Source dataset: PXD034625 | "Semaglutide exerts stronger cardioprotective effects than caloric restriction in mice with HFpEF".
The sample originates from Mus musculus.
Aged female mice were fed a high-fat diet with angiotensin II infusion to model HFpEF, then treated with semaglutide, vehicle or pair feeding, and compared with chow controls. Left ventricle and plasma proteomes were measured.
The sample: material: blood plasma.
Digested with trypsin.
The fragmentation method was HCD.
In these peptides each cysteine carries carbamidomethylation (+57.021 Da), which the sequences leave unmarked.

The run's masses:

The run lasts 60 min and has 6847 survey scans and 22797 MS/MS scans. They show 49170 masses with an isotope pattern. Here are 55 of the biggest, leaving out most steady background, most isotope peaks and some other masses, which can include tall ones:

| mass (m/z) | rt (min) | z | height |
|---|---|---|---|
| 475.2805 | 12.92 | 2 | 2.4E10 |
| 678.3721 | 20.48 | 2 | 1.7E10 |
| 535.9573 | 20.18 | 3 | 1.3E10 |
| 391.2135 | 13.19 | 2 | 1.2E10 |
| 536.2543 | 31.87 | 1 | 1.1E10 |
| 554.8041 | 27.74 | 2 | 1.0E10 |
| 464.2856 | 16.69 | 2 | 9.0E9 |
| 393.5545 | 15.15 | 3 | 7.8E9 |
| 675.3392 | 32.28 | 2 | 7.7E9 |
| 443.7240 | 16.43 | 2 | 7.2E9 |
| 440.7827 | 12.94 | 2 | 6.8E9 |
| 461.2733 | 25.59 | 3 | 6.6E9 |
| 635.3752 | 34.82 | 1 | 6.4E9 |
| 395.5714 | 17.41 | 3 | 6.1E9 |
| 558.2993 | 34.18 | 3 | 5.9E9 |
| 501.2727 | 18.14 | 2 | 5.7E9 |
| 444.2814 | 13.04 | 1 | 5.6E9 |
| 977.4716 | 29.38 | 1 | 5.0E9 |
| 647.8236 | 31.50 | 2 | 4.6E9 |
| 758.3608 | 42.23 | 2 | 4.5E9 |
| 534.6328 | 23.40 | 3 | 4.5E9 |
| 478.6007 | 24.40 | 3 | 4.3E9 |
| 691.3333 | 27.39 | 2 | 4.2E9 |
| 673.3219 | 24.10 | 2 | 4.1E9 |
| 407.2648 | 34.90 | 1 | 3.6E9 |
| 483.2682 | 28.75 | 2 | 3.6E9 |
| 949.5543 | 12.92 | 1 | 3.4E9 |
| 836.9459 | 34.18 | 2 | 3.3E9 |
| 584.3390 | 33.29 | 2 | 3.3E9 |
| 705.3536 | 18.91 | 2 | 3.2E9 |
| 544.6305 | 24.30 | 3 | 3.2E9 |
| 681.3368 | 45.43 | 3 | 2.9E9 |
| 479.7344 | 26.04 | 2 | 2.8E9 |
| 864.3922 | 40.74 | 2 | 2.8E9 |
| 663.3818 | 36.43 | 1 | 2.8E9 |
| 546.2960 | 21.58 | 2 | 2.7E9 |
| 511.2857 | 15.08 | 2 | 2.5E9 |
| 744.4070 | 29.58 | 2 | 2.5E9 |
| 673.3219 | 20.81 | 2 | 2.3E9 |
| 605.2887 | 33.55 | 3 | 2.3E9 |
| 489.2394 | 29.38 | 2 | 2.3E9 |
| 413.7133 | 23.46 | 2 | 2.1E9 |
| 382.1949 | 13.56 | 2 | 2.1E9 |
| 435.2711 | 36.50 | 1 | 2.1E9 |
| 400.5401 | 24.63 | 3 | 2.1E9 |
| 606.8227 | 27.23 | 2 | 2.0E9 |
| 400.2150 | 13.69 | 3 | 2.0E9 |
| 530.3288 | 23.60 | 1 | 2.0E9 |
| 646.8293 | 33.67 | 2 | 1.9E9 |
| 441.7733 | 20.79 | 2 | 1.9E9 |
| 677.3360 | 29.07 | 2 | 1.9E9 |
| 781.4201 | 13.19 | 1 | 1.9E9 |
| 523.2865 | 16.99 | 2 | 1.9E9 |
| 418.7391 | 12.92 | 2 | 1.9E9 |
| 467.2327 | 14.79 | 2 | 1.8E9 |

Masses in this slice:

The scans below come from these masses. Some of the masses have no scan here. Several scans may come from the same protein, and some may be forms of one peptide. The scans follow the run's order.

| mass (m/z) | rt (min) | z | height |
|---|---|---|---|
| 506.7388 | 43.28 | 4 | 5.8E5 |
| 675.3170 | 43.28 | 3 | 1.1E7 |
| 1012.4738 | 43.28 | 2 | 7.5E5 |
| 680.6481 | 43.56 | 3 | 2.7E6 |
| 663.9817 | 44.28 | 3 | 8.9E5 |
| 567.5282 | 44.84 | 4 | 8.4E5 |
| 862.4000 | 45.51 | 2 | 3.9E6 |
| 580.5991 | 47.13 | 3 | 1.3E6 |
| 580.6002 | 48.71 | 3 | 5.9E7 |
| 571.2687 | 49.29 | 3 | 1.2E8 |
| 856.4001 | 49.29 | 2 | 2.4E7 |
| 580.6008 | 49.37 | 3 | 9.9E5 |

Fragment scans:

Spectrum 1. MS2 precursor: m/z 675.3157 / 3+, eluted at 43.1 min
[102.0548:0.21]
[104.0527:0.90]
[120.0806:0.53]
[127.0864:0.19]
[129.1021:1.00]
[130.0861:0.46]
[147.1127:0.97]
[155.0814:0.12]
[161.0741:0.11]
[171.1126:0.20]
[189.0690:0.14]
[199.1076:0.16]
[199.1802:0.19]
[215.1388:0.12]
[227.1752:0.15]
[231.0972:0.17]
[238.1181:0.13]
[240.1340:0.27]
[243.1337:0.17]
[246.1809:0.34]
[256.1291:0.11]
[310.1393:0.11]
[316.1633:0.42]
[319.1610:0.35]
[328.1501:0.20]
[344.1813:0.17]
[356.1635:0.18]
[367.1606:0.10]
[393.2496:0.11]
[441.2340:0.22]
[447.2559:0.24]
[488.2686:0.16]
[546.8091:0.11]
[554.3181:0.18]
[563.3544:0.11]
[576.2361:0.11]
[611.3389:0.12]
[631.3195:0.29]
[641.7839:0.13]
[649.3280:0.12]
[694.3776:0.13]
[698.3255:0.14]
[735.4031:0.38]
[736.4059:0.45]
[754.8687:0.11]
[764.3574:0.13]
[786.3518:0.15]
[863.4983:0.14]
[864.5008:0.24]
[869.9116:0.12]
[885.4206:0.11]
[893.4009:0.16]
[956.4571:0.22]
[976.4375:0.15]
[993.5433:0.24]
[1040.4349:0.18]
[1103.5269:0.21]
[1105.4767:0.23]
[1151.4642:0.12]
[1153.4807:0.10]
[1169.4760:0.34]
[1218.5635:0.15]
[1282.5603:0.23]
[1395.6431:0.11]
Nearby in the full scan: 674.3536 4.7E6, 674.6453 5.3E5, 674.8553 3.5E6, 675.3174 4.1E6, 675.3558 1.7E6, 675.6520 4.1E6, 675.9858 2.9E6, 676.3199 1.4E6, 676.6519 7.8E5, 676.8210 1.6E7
Proposed peptides: {"MGPTELLIEM[+15.9949]EDW[+15.9949]KGDK": 0.90}
Fragment matches:
- 129.1021: y1-18
- 147.1127: y1
- 104.0527: Imm-M
- 130.0861: y1-17
- 316.1633: y5-18^2+
- 319.1610: y3
- 1169.4760: y9
- 631.3195: y5-18
- 447.2559: y4
- 1282.5603: y10
- 1105.4767: y9-64
- 441.2340: int PTEL
- 102.0548: Imm-E
- 328.1501: int PTE
- 171.1126: int PT-28
- 199.1802: int LL-28
- 127.0864: int GP-28
- 1040.4349: y8
- 554.3181: int PTELL
- 344.1813: int TEL
- 243.1337: int EL
- 231.0972: int TE
- 199.1076: int PT
- 893.4009: y7
- 227.1752: int LL
- 1218.5635: y10-64
- 976.4375: y8-64
- 189.0690: b2
- 698.3255: y11^2+
- 238.1181: int GPT-18
- 764.3574: y6
- 641.7839: y10^2+
- 155.0814: int GP
- 869.9116: y14^2+
- 649.3280: y5
- 1151.4642: y9-18
- 215.1388: int EL-28
- 161.0741: a2
- 1395.6431: y11
- 576.2361: y9-18^2+
- 754.8687: y12^2+
- 310.1393: int PTE-18
- 256.1291: int GPT

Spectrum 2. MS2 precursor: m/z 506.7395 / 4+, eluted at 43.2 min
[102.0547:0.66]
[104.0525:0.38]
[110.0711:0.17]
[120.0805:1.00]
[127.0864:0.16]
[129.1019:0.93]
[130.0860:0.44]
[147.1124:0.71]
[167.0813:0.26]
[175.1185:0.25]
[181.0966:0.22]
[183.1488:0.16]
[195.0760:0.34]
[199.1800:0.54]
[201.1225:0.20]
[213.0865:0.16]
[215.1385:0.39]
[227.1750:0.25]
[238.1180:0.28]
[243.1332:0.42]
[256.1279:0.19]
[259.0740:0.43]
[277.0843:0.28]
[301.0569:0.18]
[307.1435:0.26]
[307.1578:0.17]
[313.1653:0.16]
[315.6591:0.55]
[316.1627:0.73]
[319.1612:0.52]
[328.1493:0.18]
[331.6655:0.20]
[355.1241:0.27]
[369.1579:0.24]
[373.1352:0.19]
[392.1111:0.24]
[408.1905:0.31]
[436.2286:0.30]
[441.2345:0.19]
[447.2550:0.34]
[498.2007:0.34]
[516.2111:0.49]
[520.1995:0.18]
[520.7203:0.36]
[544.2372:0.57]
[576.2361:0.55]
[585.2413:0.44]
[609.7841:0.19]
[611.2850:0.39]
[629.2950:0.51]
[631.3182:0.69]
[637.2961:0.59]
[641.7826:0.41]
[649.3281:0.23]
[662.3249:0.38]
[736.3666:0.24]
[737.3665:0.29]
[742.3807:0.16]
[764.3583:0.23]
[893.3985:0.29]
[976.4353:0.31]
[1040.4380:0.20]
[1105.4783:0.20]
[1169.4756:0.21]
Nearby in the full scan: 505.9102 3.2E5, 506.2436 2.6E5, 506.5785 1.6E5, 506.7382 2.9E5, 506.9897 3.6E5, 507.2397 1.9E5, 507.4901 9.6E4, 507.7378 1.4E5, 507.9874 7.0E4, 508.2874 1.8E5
The same neutral mass as scan 1, in a different charge state and at about the same time. The peaks in common include that scan's y3, y4, y5, y6, y7, y8, y9 and y10^2+.
Proposed peptides: {"MGPTELLIEM[+15.9949]EDW[+15.9949]KGDK": 0.90}
Fragment matches:
- 129.1019: y1-18
- 316.1627: y5-18^2+
- 147.1124: y1
- 631.3182: y5-18
- 102.0547: Imm-E
- 576.2361: y9-18^2+
- 319.1612: y3
- 629.2950: b6
- 516.2111: b5
- 130.0860: y1-17
- 585.2413: y9^2+
- 641.7826: y10^2+
- 611.2850: b6-18
- 104.0525: Imm-M
- 520.7203: y8^2+
- 447.2550: y4
- 498.2007: b5-18
- 976.4353: y8-64
- 893.3985: y7
- 238.1180: int GPT-18
- 369.1579: b4-18
- 392.1111: int M[+15.9949]ED
- 649.3281: y5
- 764.3583: y6
- 1169.4756: y9
- 1040.4380: y8
- 1105.4783: y9-64
- 441.2345: int PTEL
- 609.7841: y10-64^2+
- 256.1279: int GPT
- 328.1493: int PTE
- 742.3807: b7

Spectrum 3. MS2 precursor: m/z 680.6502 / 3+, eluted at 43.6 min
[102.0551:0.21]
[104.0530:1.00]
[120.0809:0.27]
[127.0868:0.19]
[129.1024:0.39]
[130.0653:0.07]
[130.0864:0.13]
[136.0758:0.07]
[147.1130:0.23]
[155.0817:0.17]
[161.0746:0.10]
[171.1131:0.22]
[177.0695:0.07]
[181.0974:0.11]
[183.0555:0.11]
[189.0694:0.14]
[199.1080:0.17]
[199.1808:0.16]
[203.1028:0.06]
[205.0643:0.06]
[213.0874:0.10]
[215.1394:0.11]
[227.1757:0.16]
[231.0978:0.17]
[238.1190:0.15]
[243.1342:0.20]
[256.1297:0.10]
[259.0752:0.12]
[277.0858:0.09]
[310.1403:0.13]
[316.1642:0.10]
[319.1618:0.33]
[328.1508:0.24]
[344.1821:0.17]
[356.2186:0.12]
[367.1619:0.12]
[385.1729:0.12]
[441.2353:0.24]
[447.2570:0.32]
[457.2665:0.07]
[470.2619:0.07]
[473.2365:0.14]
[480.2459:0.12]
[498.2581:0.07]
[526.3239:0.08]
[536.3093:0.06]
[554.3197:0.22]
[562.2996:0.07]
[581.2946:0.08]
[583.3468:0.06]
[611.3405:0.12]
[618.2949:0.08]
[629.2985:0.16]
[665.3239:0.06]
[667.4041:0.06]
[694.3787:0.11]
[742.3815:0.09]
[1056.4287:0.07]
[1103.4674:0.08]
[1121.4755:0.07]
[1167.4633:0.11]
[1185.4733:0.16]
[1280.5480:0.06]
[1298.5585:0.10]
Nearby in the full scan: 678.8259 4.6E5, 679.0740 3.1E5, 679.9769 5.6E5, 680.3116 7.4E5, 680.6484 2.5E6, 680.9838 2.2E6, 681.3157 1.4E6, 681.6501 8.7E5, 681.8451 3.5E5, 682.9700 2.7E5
Against scan 2, the neutral mass is about 16.00 Da heavier. The peaks in common include scan 2's b6, b7, y1, y3 and y4. Moved by the same mass: scan 2's y5 to 665.3239, y8 to 1056.4287, y9 to 1185.4733.
Proposed peptides: {"MGPTELLIEM[+15.9949]EDW[+31.9898]KGDK": 0.90}
Fragment matches:
- 104.0530: Imm-M
- 129.1024: y1-18
- 319.1618: y3
- 447.2570: y4
- 328.1508: int PTE
- 441.2353: int PTEL
- 147.1130: y1
- 554.3197: int PTELL
- 102.0551: Imm-E
- 344.1821: int TEL
- 629.2985: b6
- 1185.4733: y9
- 238.1190: int GPT-18
- 189.0694: b2
- 310.1403: int PTE-18
- 130.0864: y1-17
- 385.1729: int GPTE
- 356.2186: int ELL
- 1167.4633: y9-18
- 256.1297: int GPT
- 161.0746: a2
- 1298.5585: y10
- 742.3815: b7
- 457.2665: int TELL
- 1121.4755: y9-64
- 1056.4287: y8
- 665.3239: y5
- 667.4041: int PTELLI
- 1280.5480: y10-18

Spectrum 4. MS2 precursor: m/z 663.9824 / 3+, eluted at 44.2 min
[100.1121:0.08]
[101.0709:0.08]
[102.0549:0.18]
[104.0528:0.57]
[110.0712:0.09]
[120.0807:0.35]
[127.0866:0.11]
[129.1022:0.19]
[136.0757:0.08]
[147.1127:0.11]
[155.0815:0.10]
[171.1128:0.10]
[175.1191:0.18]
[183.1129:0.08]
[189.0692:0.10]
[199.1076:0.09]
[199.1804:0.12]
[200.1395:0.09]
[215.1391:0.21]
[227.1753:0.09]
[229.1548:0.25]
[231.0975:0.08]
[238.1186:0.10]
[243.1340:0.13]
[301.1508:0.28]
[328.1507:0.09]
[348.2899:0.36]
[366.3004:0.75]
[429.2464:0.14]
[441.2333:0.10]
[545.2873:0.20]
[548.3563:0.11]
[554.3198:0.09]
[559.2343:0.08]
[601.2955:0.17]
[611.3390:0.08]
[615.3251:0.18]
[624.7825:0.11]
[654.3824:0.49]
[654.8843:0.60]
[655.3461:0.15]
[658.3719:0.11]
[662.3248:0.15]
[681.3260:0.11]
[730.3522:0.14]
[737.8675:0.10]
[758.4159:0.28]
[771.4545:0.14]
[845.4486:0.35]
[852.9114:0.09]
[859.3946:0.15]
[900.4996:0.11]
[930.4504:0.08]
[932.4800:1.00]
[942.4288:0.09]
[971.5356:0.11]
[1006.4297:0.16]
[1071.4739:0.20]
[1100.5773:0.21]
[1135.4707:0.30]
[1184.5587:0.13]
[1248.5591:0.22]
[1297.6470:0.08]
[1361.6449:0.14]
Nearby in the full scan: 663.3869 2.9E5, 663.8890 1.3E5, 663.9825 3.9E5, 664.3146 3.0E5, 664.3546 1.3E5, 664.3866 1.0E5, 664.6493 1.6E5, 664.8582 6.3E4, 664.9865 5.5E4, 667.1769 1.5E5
Relative to scan 1, the neutral mass is about 34.00 Da lighter. Shared peaks include that scan's b2 and y1. Shifted by that mass: that scan's y5 to 615.3251, y6 to 730.3522, y7 to 859.3946, y8 to 1006.4297, y9 to 1135.4707.
Proposed peptides: {"MGPTELLIEM[+15.9949]EDWKGD[-18.0106]K": 0.90}
Fragment matches:
- 104.0528: Imm-M
- 1135.4707: y9
- 301.1508: y3
- 1248.5591: y10
- 1071.4739: y9-64
- 129.1022: y1-18
- 102.0549: Imm-E
- 615.3251: y5
- 601.2955: y15^3+
- 1006.4297: y8
- 859.3946: y7
- 429.2464: y4
- 1361.6449: y11
- 730.3522: y6
- 1184.5587: y10-64
- 624.7825: y10^2+
- 147.1127: y1
- 681.3260: y11^2+
- 441.2333: int PTEL
- 737.8675: y12^2+
- 189.0692: b2
- 554.3198: int PTELL
- 942.4288: y8-64
- 328.1507: int PTE
- 852.9114: y14^2+
- 559.2343: y9-18^2+
- 1297.6470: y11-64

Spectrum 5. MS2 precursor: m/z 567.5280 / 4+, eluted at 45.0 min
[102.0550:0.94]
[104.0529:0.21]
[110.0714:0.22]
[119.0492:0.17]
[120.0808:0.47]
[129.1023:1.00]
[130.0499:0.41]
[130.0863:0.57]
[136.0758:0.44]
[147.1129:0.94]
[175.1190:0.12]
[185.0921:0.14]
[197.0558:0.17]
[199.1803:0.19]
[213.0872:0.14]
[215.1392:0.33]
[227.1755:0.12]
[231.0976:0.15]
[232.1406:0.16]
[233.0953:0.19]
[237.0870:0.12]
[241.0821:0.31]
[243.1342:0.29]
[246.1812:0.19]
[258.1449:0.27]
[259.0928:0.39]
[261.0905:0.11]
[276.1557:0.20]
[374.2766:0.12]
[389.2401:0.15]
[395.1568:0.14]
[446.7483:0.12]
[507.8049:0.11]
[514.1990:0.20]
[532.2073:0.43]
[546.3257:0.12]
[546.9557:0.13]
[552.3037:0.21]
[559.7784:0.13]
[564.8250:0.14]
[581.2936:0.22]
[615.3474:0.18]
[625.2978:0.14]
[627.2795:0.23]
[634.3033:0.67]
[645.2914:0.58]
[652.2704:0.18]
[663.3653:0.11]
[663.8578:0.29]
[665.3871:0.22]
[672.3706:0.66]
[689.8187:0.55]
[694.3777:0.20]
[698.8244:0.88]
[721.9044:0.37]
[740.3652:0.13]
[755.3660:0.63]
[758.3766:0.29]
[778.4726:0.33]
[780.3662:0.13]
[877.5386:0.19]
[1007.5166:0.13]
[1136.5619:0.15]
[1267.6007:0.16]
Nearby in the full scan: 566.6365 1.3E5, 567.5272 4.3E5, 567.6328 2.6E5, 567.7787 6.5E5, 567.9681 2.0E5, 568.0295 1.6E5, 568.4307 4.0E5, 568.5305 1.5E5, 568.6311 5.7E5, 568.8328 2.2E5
Relative to scan 2, this peptide measures about 243.15 Da heavier. Shared peaks include scan 2's y1. Shifted by that mass: scan 2's y6 to 1007.5166 (y8 here), y7 to 1136.5619 (y9 here).
Proposed peptides: {"M[+15.9949]GPTELLIEMEDW[+31.9898]KGDKVK": 0.80, "MGP[+15.9949]TELLIEMEDW[+31.9898]KGDKVK": 0.05}
The fragments leave the site open.
Fragment matches (first sequence):
- 129.1023: y1-18
- 102.0550: Imm-E
- 147.1129: y1
- 698.8244: y11^2+
- 634.3033: y10^2+
- 755.3660: y12^2+
- 645.2914: b6
- 130.0863: y1-17
- 689.8187: y11-18^2+
- 532.2073: b5
- 215.1392: int EL-28
- 243.1342: int EL
- 758.3766: b7
- 627.2795: b6-18
- 581.2936: b6-64
- 104.0529: Imm-M
- 514.1990: b5-18
- 694.3777: b7-64
- 199.1803: int LL-28
- 246.1812: y2
- 233.0953: int EM-28
- 1267.6007: y10
- 1136.5619: y9
- 231.0976: int TE
- 213.0872: int TE-18
- 625.2978: y10-18^2+
- 740.3652: b7-18
- 559.7784: y9-18^2+
- 1007.5166: y8
- 546.3257: y5
- 227.1755: int LL
- 374.2766: y3
- 446.7483: y7^2+
- 261.0905: int EM

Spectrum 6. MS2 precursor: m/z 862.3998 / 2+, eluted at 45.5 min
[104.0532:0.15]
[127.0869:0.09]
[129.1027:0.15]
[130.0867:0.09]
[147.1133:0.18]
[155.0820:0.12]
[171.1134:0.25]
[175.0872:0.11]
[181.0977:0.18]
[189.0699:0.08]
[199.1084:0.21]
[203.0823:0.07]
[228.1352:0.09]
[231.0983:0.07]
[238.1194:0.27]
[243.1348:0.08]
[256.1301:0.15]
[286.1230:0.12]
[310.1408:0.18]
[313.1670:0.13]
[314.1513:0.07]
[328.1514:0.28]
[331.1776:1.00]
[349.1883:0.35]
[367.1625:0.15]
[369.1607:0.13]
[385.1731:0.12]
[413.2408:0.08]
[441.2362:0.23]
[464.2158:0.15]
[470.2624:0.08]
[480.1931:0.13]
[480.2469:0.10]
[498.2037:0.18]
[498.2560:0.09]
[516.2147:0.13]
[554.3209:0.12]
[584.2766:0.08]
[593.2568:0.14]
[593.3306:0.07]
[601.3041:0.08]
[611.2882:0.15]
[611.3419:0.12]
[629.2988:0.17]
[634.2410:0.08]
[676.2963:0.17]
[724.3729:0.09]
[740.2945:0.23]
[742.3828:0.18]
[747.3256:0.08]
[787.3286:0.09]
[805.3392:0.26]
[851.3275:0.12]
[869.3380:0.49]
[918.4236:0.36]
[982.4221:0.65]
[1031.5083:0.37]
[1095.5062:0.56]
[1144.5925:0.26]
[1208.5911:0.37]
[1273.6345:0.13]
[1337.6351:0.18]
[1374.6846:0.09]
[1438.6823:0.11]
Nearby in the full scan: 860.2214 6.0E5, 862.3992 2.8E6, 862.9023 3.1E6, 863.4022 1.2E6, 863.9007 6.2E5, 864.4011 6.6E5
Relative to scan 1, this peptide measures about 300.14 Da lighter. Recurring here: that scan's b2 and y1. Moved by the same mass: that scan's y5 to 349.1883 (y2 here), y6 to 464.2158 (y3 here), y7 to 593.2568 (y4 here), y8 to 740.2945 (y5 here), y9 to 869.3380 (y6 here).
Proposed peptides: {"MGPTELLIEM[+15.9949]EDW[+15.9949]K": 0.90}
Fragment matches:
- 331.1776: y2-18
- 982.4221: y7
- 1095.5062: y8
- 869.3380: y6
- 1031.5083: y8-64
- 1208.5911: y9
- 918.4236: y7-64
- 349.1883: y2
- 328.1514: int PTE
- 238.1194: int GPT-18
- 1144.5925: y9-64
- 805.3392: y6-64
- 171.1134: int PT-28
- 441.2362: int PTEL
- 740.2945: y5
- 199.1084: int PT
- 147.1133: y1
- 181.0977: int PT-18
- 498.2037: b5-18
- 310.1408: int PTE-18
- 1337.6351: y10
- 742.3828: b7
- 676.2963: y5-64
- 629.2988: b6
- 611.2882: b6-18
- 104.0532: Imm-M
- 256.1301: int GPT
- 464.2158: y3
- 129.1027: y1-18
- 593.2568: y4
- 516.2147: b5
- 369.1607: b4-18
- 1273.6345: y10-64
- 286.1230: b3
- 385.1731: int GPTE
- 155.0820: int GP
- 851.3275: y6-18
- 554.3209: int PTELL
- 1438.6823: y11
- 127.0869: int GP-28
- 1374.6846: y11-64
- 130.0867: y1-17
- 724.3729: b7-18
- 601.3041: a6
- 243.1348: int EL
- 189.0699: b2
- 231.0983: int TE

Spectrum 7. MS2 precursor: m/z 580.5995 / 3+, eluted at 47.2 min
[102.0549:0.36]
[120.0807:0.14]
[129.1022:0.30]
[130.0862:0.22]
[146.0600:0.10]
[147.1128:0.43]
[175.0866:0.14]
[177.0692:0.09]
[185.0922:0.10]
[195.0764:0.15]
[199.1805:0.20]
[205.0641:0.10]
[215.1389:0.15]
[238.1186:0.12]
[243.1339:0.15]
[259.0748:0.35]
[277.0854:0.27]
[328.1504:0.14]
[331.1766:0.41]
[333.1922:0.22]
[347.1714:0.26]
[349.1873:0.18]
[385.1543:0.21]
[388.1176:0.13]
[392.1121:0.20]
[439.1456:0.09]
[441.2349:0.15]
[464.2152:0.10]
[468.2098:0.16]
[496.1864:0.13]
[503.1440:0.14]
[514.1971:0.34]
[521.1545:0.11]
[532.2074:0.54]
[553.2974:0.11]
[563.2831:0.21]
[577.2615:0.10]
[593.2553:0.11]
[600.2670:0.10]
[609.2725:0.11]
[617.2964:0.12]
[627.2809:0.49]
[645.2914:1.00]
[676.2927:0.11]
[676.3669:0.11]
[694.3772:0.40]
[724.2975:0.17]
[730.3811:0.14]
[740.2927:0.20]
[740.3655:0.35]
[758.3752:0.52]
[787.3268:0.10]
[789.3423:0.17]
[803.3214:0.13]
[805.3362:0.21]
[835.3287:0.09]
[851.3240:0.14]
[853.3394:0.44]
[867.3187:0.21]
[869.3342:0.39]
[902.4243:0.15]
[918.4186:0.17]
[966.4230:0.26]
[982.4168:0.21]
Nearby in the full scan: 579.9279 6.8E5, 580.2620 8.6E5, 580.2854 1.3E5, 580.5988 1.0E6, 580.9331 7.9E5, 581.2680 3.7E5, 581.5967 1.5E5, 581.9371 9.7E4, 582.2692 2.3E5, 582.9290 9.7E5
Relative to scan 6, the neutral mass is about 15.99 Da heavier. Recurring here: that scan's y1, y5, y6 and y7. Shifted by that mass: scan 6's b2 to 205.0641, b5 to 532.2074, b6 to 645.2914, b7 to 758.3752.
Proposed peptides: {"M[+15.9949]GPTELLIEM[+31.9898]EDWK": 0.90}
Fragment matches:
- 645.2914: b6
- 532.2074: b5
- 758.3752: b7
- 627.2809: b6-18
- 147.1128: y1
- 694.3772: b7-64
- 869.3342: y6
- 102.0549: Imm-E
- 740.3655: b7-18
- 514.1971: b5-18
- 129.1022: y1-18
- 333.1922: y2
- 130.0862: y1-17
- 385.1543: b4-18
- 982.4168: y7
- 740.2927: y5
- 468.2098: b5-64
- 215.1389: int EL-28
- 243.1339: int EL
- 441.2349: int PTEL
- 851.3240: y6-18
- 730.3811: a7
- 328.1504: int PTE
- 238.1186: b3-64
- 617.2964: a6
- 205.0641: b2
- 577.2615: y4
- 177.0692: a2

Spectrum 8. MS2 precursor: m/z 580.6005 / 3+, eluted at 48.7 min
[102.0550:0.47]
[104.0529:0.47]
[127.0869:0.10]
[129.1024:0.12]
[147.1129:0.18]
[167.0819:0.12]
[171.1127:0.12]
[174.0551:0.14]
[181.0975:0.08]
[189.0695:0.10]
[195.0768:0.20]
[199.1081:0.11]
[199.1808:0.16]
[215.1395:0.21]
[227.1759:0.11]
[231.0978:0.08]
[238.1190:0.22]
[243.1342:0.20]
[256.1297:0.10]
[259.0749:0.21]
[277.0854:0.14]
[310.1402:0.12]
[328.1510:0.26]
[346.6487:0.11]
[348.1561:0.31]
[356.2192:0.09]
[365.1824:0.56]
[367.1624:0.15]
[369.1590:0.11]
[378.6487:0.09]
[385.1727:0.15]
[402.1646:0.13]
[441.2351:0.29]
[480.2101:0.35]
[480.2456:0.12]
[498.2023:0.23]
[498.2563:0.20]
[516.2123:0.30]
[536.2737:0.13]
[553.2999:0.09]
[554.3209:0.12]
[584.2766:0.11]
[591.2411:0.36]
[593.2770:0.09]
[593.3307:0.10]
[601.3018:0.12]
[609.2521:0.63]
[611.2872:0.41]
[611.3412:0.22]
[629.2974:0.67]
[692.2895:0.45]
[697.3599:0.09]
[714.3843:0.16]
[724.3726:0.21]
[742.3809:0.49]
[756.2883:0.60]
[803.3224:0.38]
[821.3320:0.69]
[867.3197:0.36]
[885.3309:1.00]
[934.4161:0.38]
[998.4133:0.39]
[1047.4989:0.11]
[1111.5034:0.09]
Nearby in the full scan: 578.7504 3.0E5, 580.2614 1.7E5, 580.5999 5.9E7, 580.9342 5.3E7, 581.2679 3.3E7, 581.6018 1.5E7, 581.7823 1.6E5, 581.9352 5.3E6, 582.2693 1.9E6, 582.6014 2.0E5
Compared with scan 6, this peptide measures about 15.99 Da heavier. Recurring here: that scan's b2, b5, b6, b7 and y1. Moved by the same mass: scan 6's y2 to 365.1824, y3 to 480.2101, y4 to 609.2521, y5 to 756.2883, y6 to 885.3309.
Proposed peptides: {"MGPTELLIEM[+15.9949]EDW[+31.9898]K": 0.90}
Fragment matches:
- 885.3309: y6
- 821.3320: y6-64
- 629.2974: b6
- 609.2521: y4
- 756.2883: y5
- 365.1824: y2
- 742.3809: b7
- 104.0529: Imm-M
- 102.0550: Imm-E
- 692.2895: y5-64
- 611.2872: b6-18
- 998.4133: y7
- 934.4161: y7-64
- 867.3197: y6-18
- 591.2411: y4-18
- 480.2101: y3
- 348.1561: y2-17
- 516.2123: b5
- 441.2351: int PTEL
- 328.1510: int PTE
- 498.2023: b5-18
- 238.1190: int GPT-18
- 259.0749: int EM[+15.9949]-18
- 724.3726: b7-18
- 215.1395: int EL-28
- 243.1342: int EL
- 147.1129: y1
- 199.1808: int LL-28
- 714.3843: a7
- 385.1727: int GPTE
- 277.0854: int EM[+15.9949]
- 310.1402: int PTE-18
- 601.3018: a6
- 129.1024: y1-18
- 171.1127: int PT-28
- 554.3209: int PTELL
- 369.1590: b4-18
- 199.1081: int PT
- 227.1759: int LL
- 346.6487: y5-64^2+
- 1047.4989: y8-64
- 189.0695: b2
- 256.1297: int GPT
- 378.6487: y5^2+
- 1111.5034: y8
- 356.2192: int ELL
- 181.0975: int PT-18
- 231.0978: int TE

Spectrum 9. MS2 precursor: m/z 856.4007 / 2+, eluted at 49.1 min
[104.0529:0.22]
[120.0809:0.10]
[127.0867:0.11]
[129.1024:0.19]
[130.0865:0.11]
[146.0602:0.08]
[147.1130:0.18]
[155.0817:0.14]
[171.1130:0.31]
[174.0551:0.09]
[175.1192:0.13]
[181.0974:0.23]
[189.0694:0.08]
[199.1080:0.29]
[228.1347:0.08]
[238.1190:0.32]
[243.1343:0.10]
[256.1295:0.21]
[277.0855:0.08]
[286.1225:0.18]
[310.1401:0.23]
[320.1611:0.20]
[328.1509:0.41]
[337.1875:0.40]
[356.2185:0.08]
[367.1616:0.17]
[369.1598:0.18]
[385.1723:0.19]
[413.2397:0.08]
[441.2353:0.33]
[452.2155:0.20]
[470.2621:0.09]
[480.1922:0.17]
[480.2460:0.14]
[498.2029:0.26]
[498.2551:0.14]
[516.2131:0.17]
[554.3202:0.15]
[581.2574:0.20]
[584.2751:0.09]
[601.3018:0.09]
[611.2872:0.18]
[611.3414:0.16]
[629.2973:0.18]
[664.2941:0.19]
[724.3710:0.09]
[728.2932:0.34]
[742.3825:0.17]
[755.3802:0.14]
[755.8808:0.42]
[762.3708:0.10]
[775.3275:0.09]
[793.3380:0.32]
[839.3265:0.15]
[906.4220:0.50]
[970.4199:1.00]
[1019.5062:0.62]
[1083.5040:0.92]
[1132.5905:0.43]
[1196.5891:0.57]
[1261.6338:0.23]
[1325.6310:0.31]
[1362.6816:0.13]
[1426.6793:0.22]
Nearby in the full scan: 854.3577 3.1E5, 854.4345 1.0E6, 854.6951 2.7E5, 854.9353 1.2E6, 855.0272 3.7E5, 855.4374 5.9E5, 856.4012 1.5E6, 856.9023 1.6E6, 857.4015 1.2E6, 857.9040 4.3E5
Against scan 6, this peptide measures about 12.00 Da lighter. The peaks in common include scan 6's b2, b3, b5, b6, b7 and y1. Shifted by that mass: that scan's y2 to 337.1875, y3 to 452.2155, y4 to 581.2574, y5 to 728.2932, y7 to 970.4199.
Proposed peptides: {"MGPTELLIEM[+15.9949]EDW[+3.9949]K": 0.90}
Fragment matches:
- 970.4199: y7
- 1083.5040: y8
- 1019.5062: y8-64
- 1196.5891: y9
- 906.4220: y7-64
- 1132.5905: y9-64
- 328.1509: int PTE
- 337.1875: y2
- 728.2932: y5
- 441.2353: int PTEL
- 238.1190: int GPT-18
- 793.3380: y6-64
- 1325.6310: y10
- 171.1130: int PT-28
- 199.1080: int PT
- 498.2029: b5-18
- 1261.6338: y10-64
- 181.0974: int PT-18
- 310.1401: int PTE-18
- 104.0529: Imm-M
- 1426.6793: y11
- 256.1295: int GPT
- 452.2155: y3
- 320.1611: y2-17
- 581.2574: y4
- 385.1723: int GPTE
- 129.1024: y1-18
- 664.2941: y5-64
- 369.1598: b4-18
- 629.2973: b6
- 611.2872: b6-18
- 147.1130: y1
- 286.1225: b3
- 516.2131: b5
- 742.3825: b7
- 554.3202: int PTELL
- 839.3265: y6-18
- 155.0817: int GP
- 1362.6816: y11-64
- 130.0865: y1-17
- 127.0867: int GP-28
- 762.3708: y12^2+
- 243.1343: int EL
- 724.3710: b7-18
- 601.3018: a6
- 277.0855: int EM[+15.9949]
- 189.0694: b2
- 356.2185: int ELL

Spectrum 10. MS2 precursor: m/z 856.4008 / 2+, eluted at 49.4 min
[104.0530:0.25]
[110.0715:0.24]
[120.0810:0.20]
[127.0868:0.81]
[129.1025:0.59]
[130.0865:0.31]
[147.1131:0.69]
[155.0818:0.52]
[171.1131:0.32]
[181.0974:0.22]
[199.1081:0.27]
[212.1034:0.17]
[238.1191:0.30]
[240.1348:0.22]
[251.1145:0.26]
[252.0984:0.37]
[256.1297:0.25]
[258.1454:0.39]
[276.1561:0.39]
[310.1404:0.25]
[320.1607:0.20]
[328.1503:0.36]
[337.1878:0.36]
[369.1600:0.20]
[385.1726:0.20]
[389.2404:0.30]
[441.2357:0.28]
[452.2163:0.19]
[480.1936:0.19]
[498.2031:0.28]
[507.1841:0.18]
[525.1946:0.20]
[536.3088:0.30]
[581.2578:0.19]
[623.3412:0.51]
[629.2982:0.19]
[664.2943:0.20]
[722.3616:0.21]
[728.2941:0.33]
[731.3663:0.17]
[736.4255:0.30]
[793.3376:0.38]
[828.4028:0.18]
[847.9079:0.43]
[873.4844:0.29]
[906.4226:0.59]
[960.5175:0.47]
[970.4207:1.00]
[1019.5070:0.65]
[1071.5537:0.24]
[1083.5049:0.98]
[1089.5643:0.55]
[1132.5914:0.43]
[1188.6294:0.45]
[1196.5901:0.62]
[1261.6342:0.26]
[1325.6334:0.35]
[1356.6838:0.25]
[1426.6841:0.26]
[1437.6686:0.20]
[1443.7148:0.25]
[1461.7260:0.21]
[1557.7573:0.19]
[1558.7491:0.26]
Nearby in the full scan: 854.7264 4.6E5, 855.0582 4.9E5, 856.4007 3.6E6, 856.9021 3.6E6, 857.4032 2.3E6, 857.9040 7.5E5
Same precursor as scan 9 and at about the same time. The peaks in common include scan 9's y3, y4, y5, y7, y8, y9, y10 and y11.
Proposed peptides: {"MGPTELLIEM[+15.9949]EDW[+3.9949]K": 0.90}
Fragment matches:
- 970.4207: y7
- 1083.5049: y8
- 147.1131: y1
- 1019.5070: y8-64
- 1196.5901: y9
- 129.1025: y1-18
- 906.4226: y7-64
- 1132.5914: y9-64
- 793.3376: y6-64
- 328.1503: int PTE
- 337.1878: y2
- 1325.6334: y10
- 728.2941: y5
- 130.0865: y1-17
- 238.1191: int GPT-18
- 441.2357: int PTEL
- 498.2031: b5-18
- 1261.6342: y10-64
- 1426.6841: y11
- 310.1404: int PTE-18
- 256.1297: int GPT
- 104.0530: Imm-M
- 385.1726: int GPTE
- 664.2943: y5-64
- 369.1600: b4-18
- 320.1607: y2-17
- 452.2163: y3
- 581.2578: y4
- 629.2982: b6

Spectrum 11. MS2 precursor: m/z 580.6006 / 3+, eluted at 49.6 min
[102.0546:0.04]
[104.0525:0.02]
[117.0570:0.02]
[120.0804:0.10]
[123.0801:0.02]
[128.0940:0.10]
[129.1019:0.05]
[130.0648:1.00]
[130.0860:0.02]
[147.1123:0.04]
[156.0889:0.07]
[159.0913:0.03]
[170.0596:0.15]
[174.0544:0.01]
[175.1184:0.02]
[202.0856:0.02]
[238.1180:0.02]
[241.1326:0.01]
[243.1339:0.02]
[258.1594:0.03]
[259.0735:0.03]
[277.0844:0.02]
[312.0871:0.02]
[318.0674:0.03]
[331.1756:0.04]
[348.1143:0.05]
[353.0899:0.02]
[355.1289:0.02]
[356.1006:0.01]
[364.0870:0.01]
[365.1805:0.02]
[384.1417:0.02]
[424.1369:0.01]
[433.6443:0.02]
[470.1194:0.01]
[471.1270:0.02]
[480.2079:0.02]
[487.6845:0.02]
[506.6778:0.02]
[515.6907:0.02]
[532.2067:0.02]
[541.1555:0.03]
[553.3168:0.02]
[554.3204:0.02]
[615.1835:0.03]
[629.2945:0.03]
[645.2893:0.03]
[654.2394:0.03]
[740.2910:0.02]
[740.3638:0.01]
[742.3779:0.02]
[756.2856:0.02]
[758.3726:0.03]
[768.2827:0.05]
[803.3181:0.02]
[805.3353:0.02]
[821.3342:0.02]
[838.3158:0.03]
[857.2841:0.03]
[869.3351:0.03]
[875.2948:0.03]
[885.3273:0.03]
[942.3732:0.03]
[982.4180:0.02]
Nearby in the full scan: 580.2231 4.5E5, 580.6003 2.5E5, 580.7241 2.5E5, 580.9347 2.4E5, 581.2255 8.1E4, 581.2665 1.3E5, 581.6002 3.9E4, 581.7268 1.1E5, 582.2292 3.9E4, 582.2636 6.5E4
Proposed peptides: {"M[+15.9949]GPTELLIEMEDW[+31.9898]K": 0.35, "something else": 0.65}
Fragment matches:
- 129.1019: y1-18
- 147.1123: y1
- 102.0546: Imm-E
- 869.3351: y6
- 645.2893: b6
- 159.0913: Imm-W
- 758.3726: b7
- 104.0525: Imm-M
- 130.0860: y1-17
- 365.1805: y2
- 982.4180: y7
- 480.2079: y3
- 238.1180: b3-64
- 532.2067: b5
- 740.2910: y5
- 740.3638: b7-18

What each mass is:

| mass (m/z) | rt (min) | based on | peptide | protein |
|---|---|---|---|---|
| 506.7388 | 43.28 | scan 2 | MGPTELLIEM[+15.9949]EDW[+15.9949]KGDK | Fgb |
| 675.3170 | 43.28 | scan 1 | MGPTELLIEM[+15.9949]EDW[+15.9949]KGDK | Fgb |
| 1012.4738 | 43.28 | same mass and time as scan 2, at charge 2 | MGPTELLIEM[+15.9949]EDW[+15.9949]KGDK | Fgb |
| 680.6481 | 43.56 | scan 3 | MGPTELLIEM[+15.9949]EDW[+31.9898]KGDK | Fgb |
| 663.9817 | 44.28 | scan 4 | MGPTELLIEM[+15.9949]EDWKGD[-18.0106]K | Fgb |
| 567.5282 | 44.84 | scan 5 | M[+15.9949]GPTELLIEMEDW[+31.9898]KGDKVK (site uncertain) | Fgb |
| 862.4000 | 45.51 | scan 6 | MGPTELLIEM[+15.9949]EDW[+15.9949]K | Fgb |
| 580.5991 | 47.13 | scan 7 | M[+15.9949]GPTELLIEM[+31.9898]EDWK | Fgb |
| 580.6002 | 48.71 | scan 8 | MGPTELLIEM[+15.9949]EDW[+31.9898]K | Fgb |
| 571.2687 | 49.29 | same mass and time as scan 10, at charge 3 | MGPTELLIEM[+15.9949]EDW[+3.9949]K | Fgb |
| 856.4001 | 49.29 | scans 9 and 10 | MGPTELLIEM[+15.9949]EDW[+3.9949]K | Fgb |
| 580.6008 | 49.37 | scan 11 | M[+15.9949]GPTELLIEMEDW[+31.9898]K (only a guess) | Fgb, if the peptide is right |

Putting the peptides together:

- Scans 1, 2, 3, 4, 5, 6, 7, 8, 9 and 10: 3 peptides of Fibrinogen beta chain (Fgb, Q8K0E8). These scans cover residues 325-343 of its 481 residues. Scan 11 may belong here too.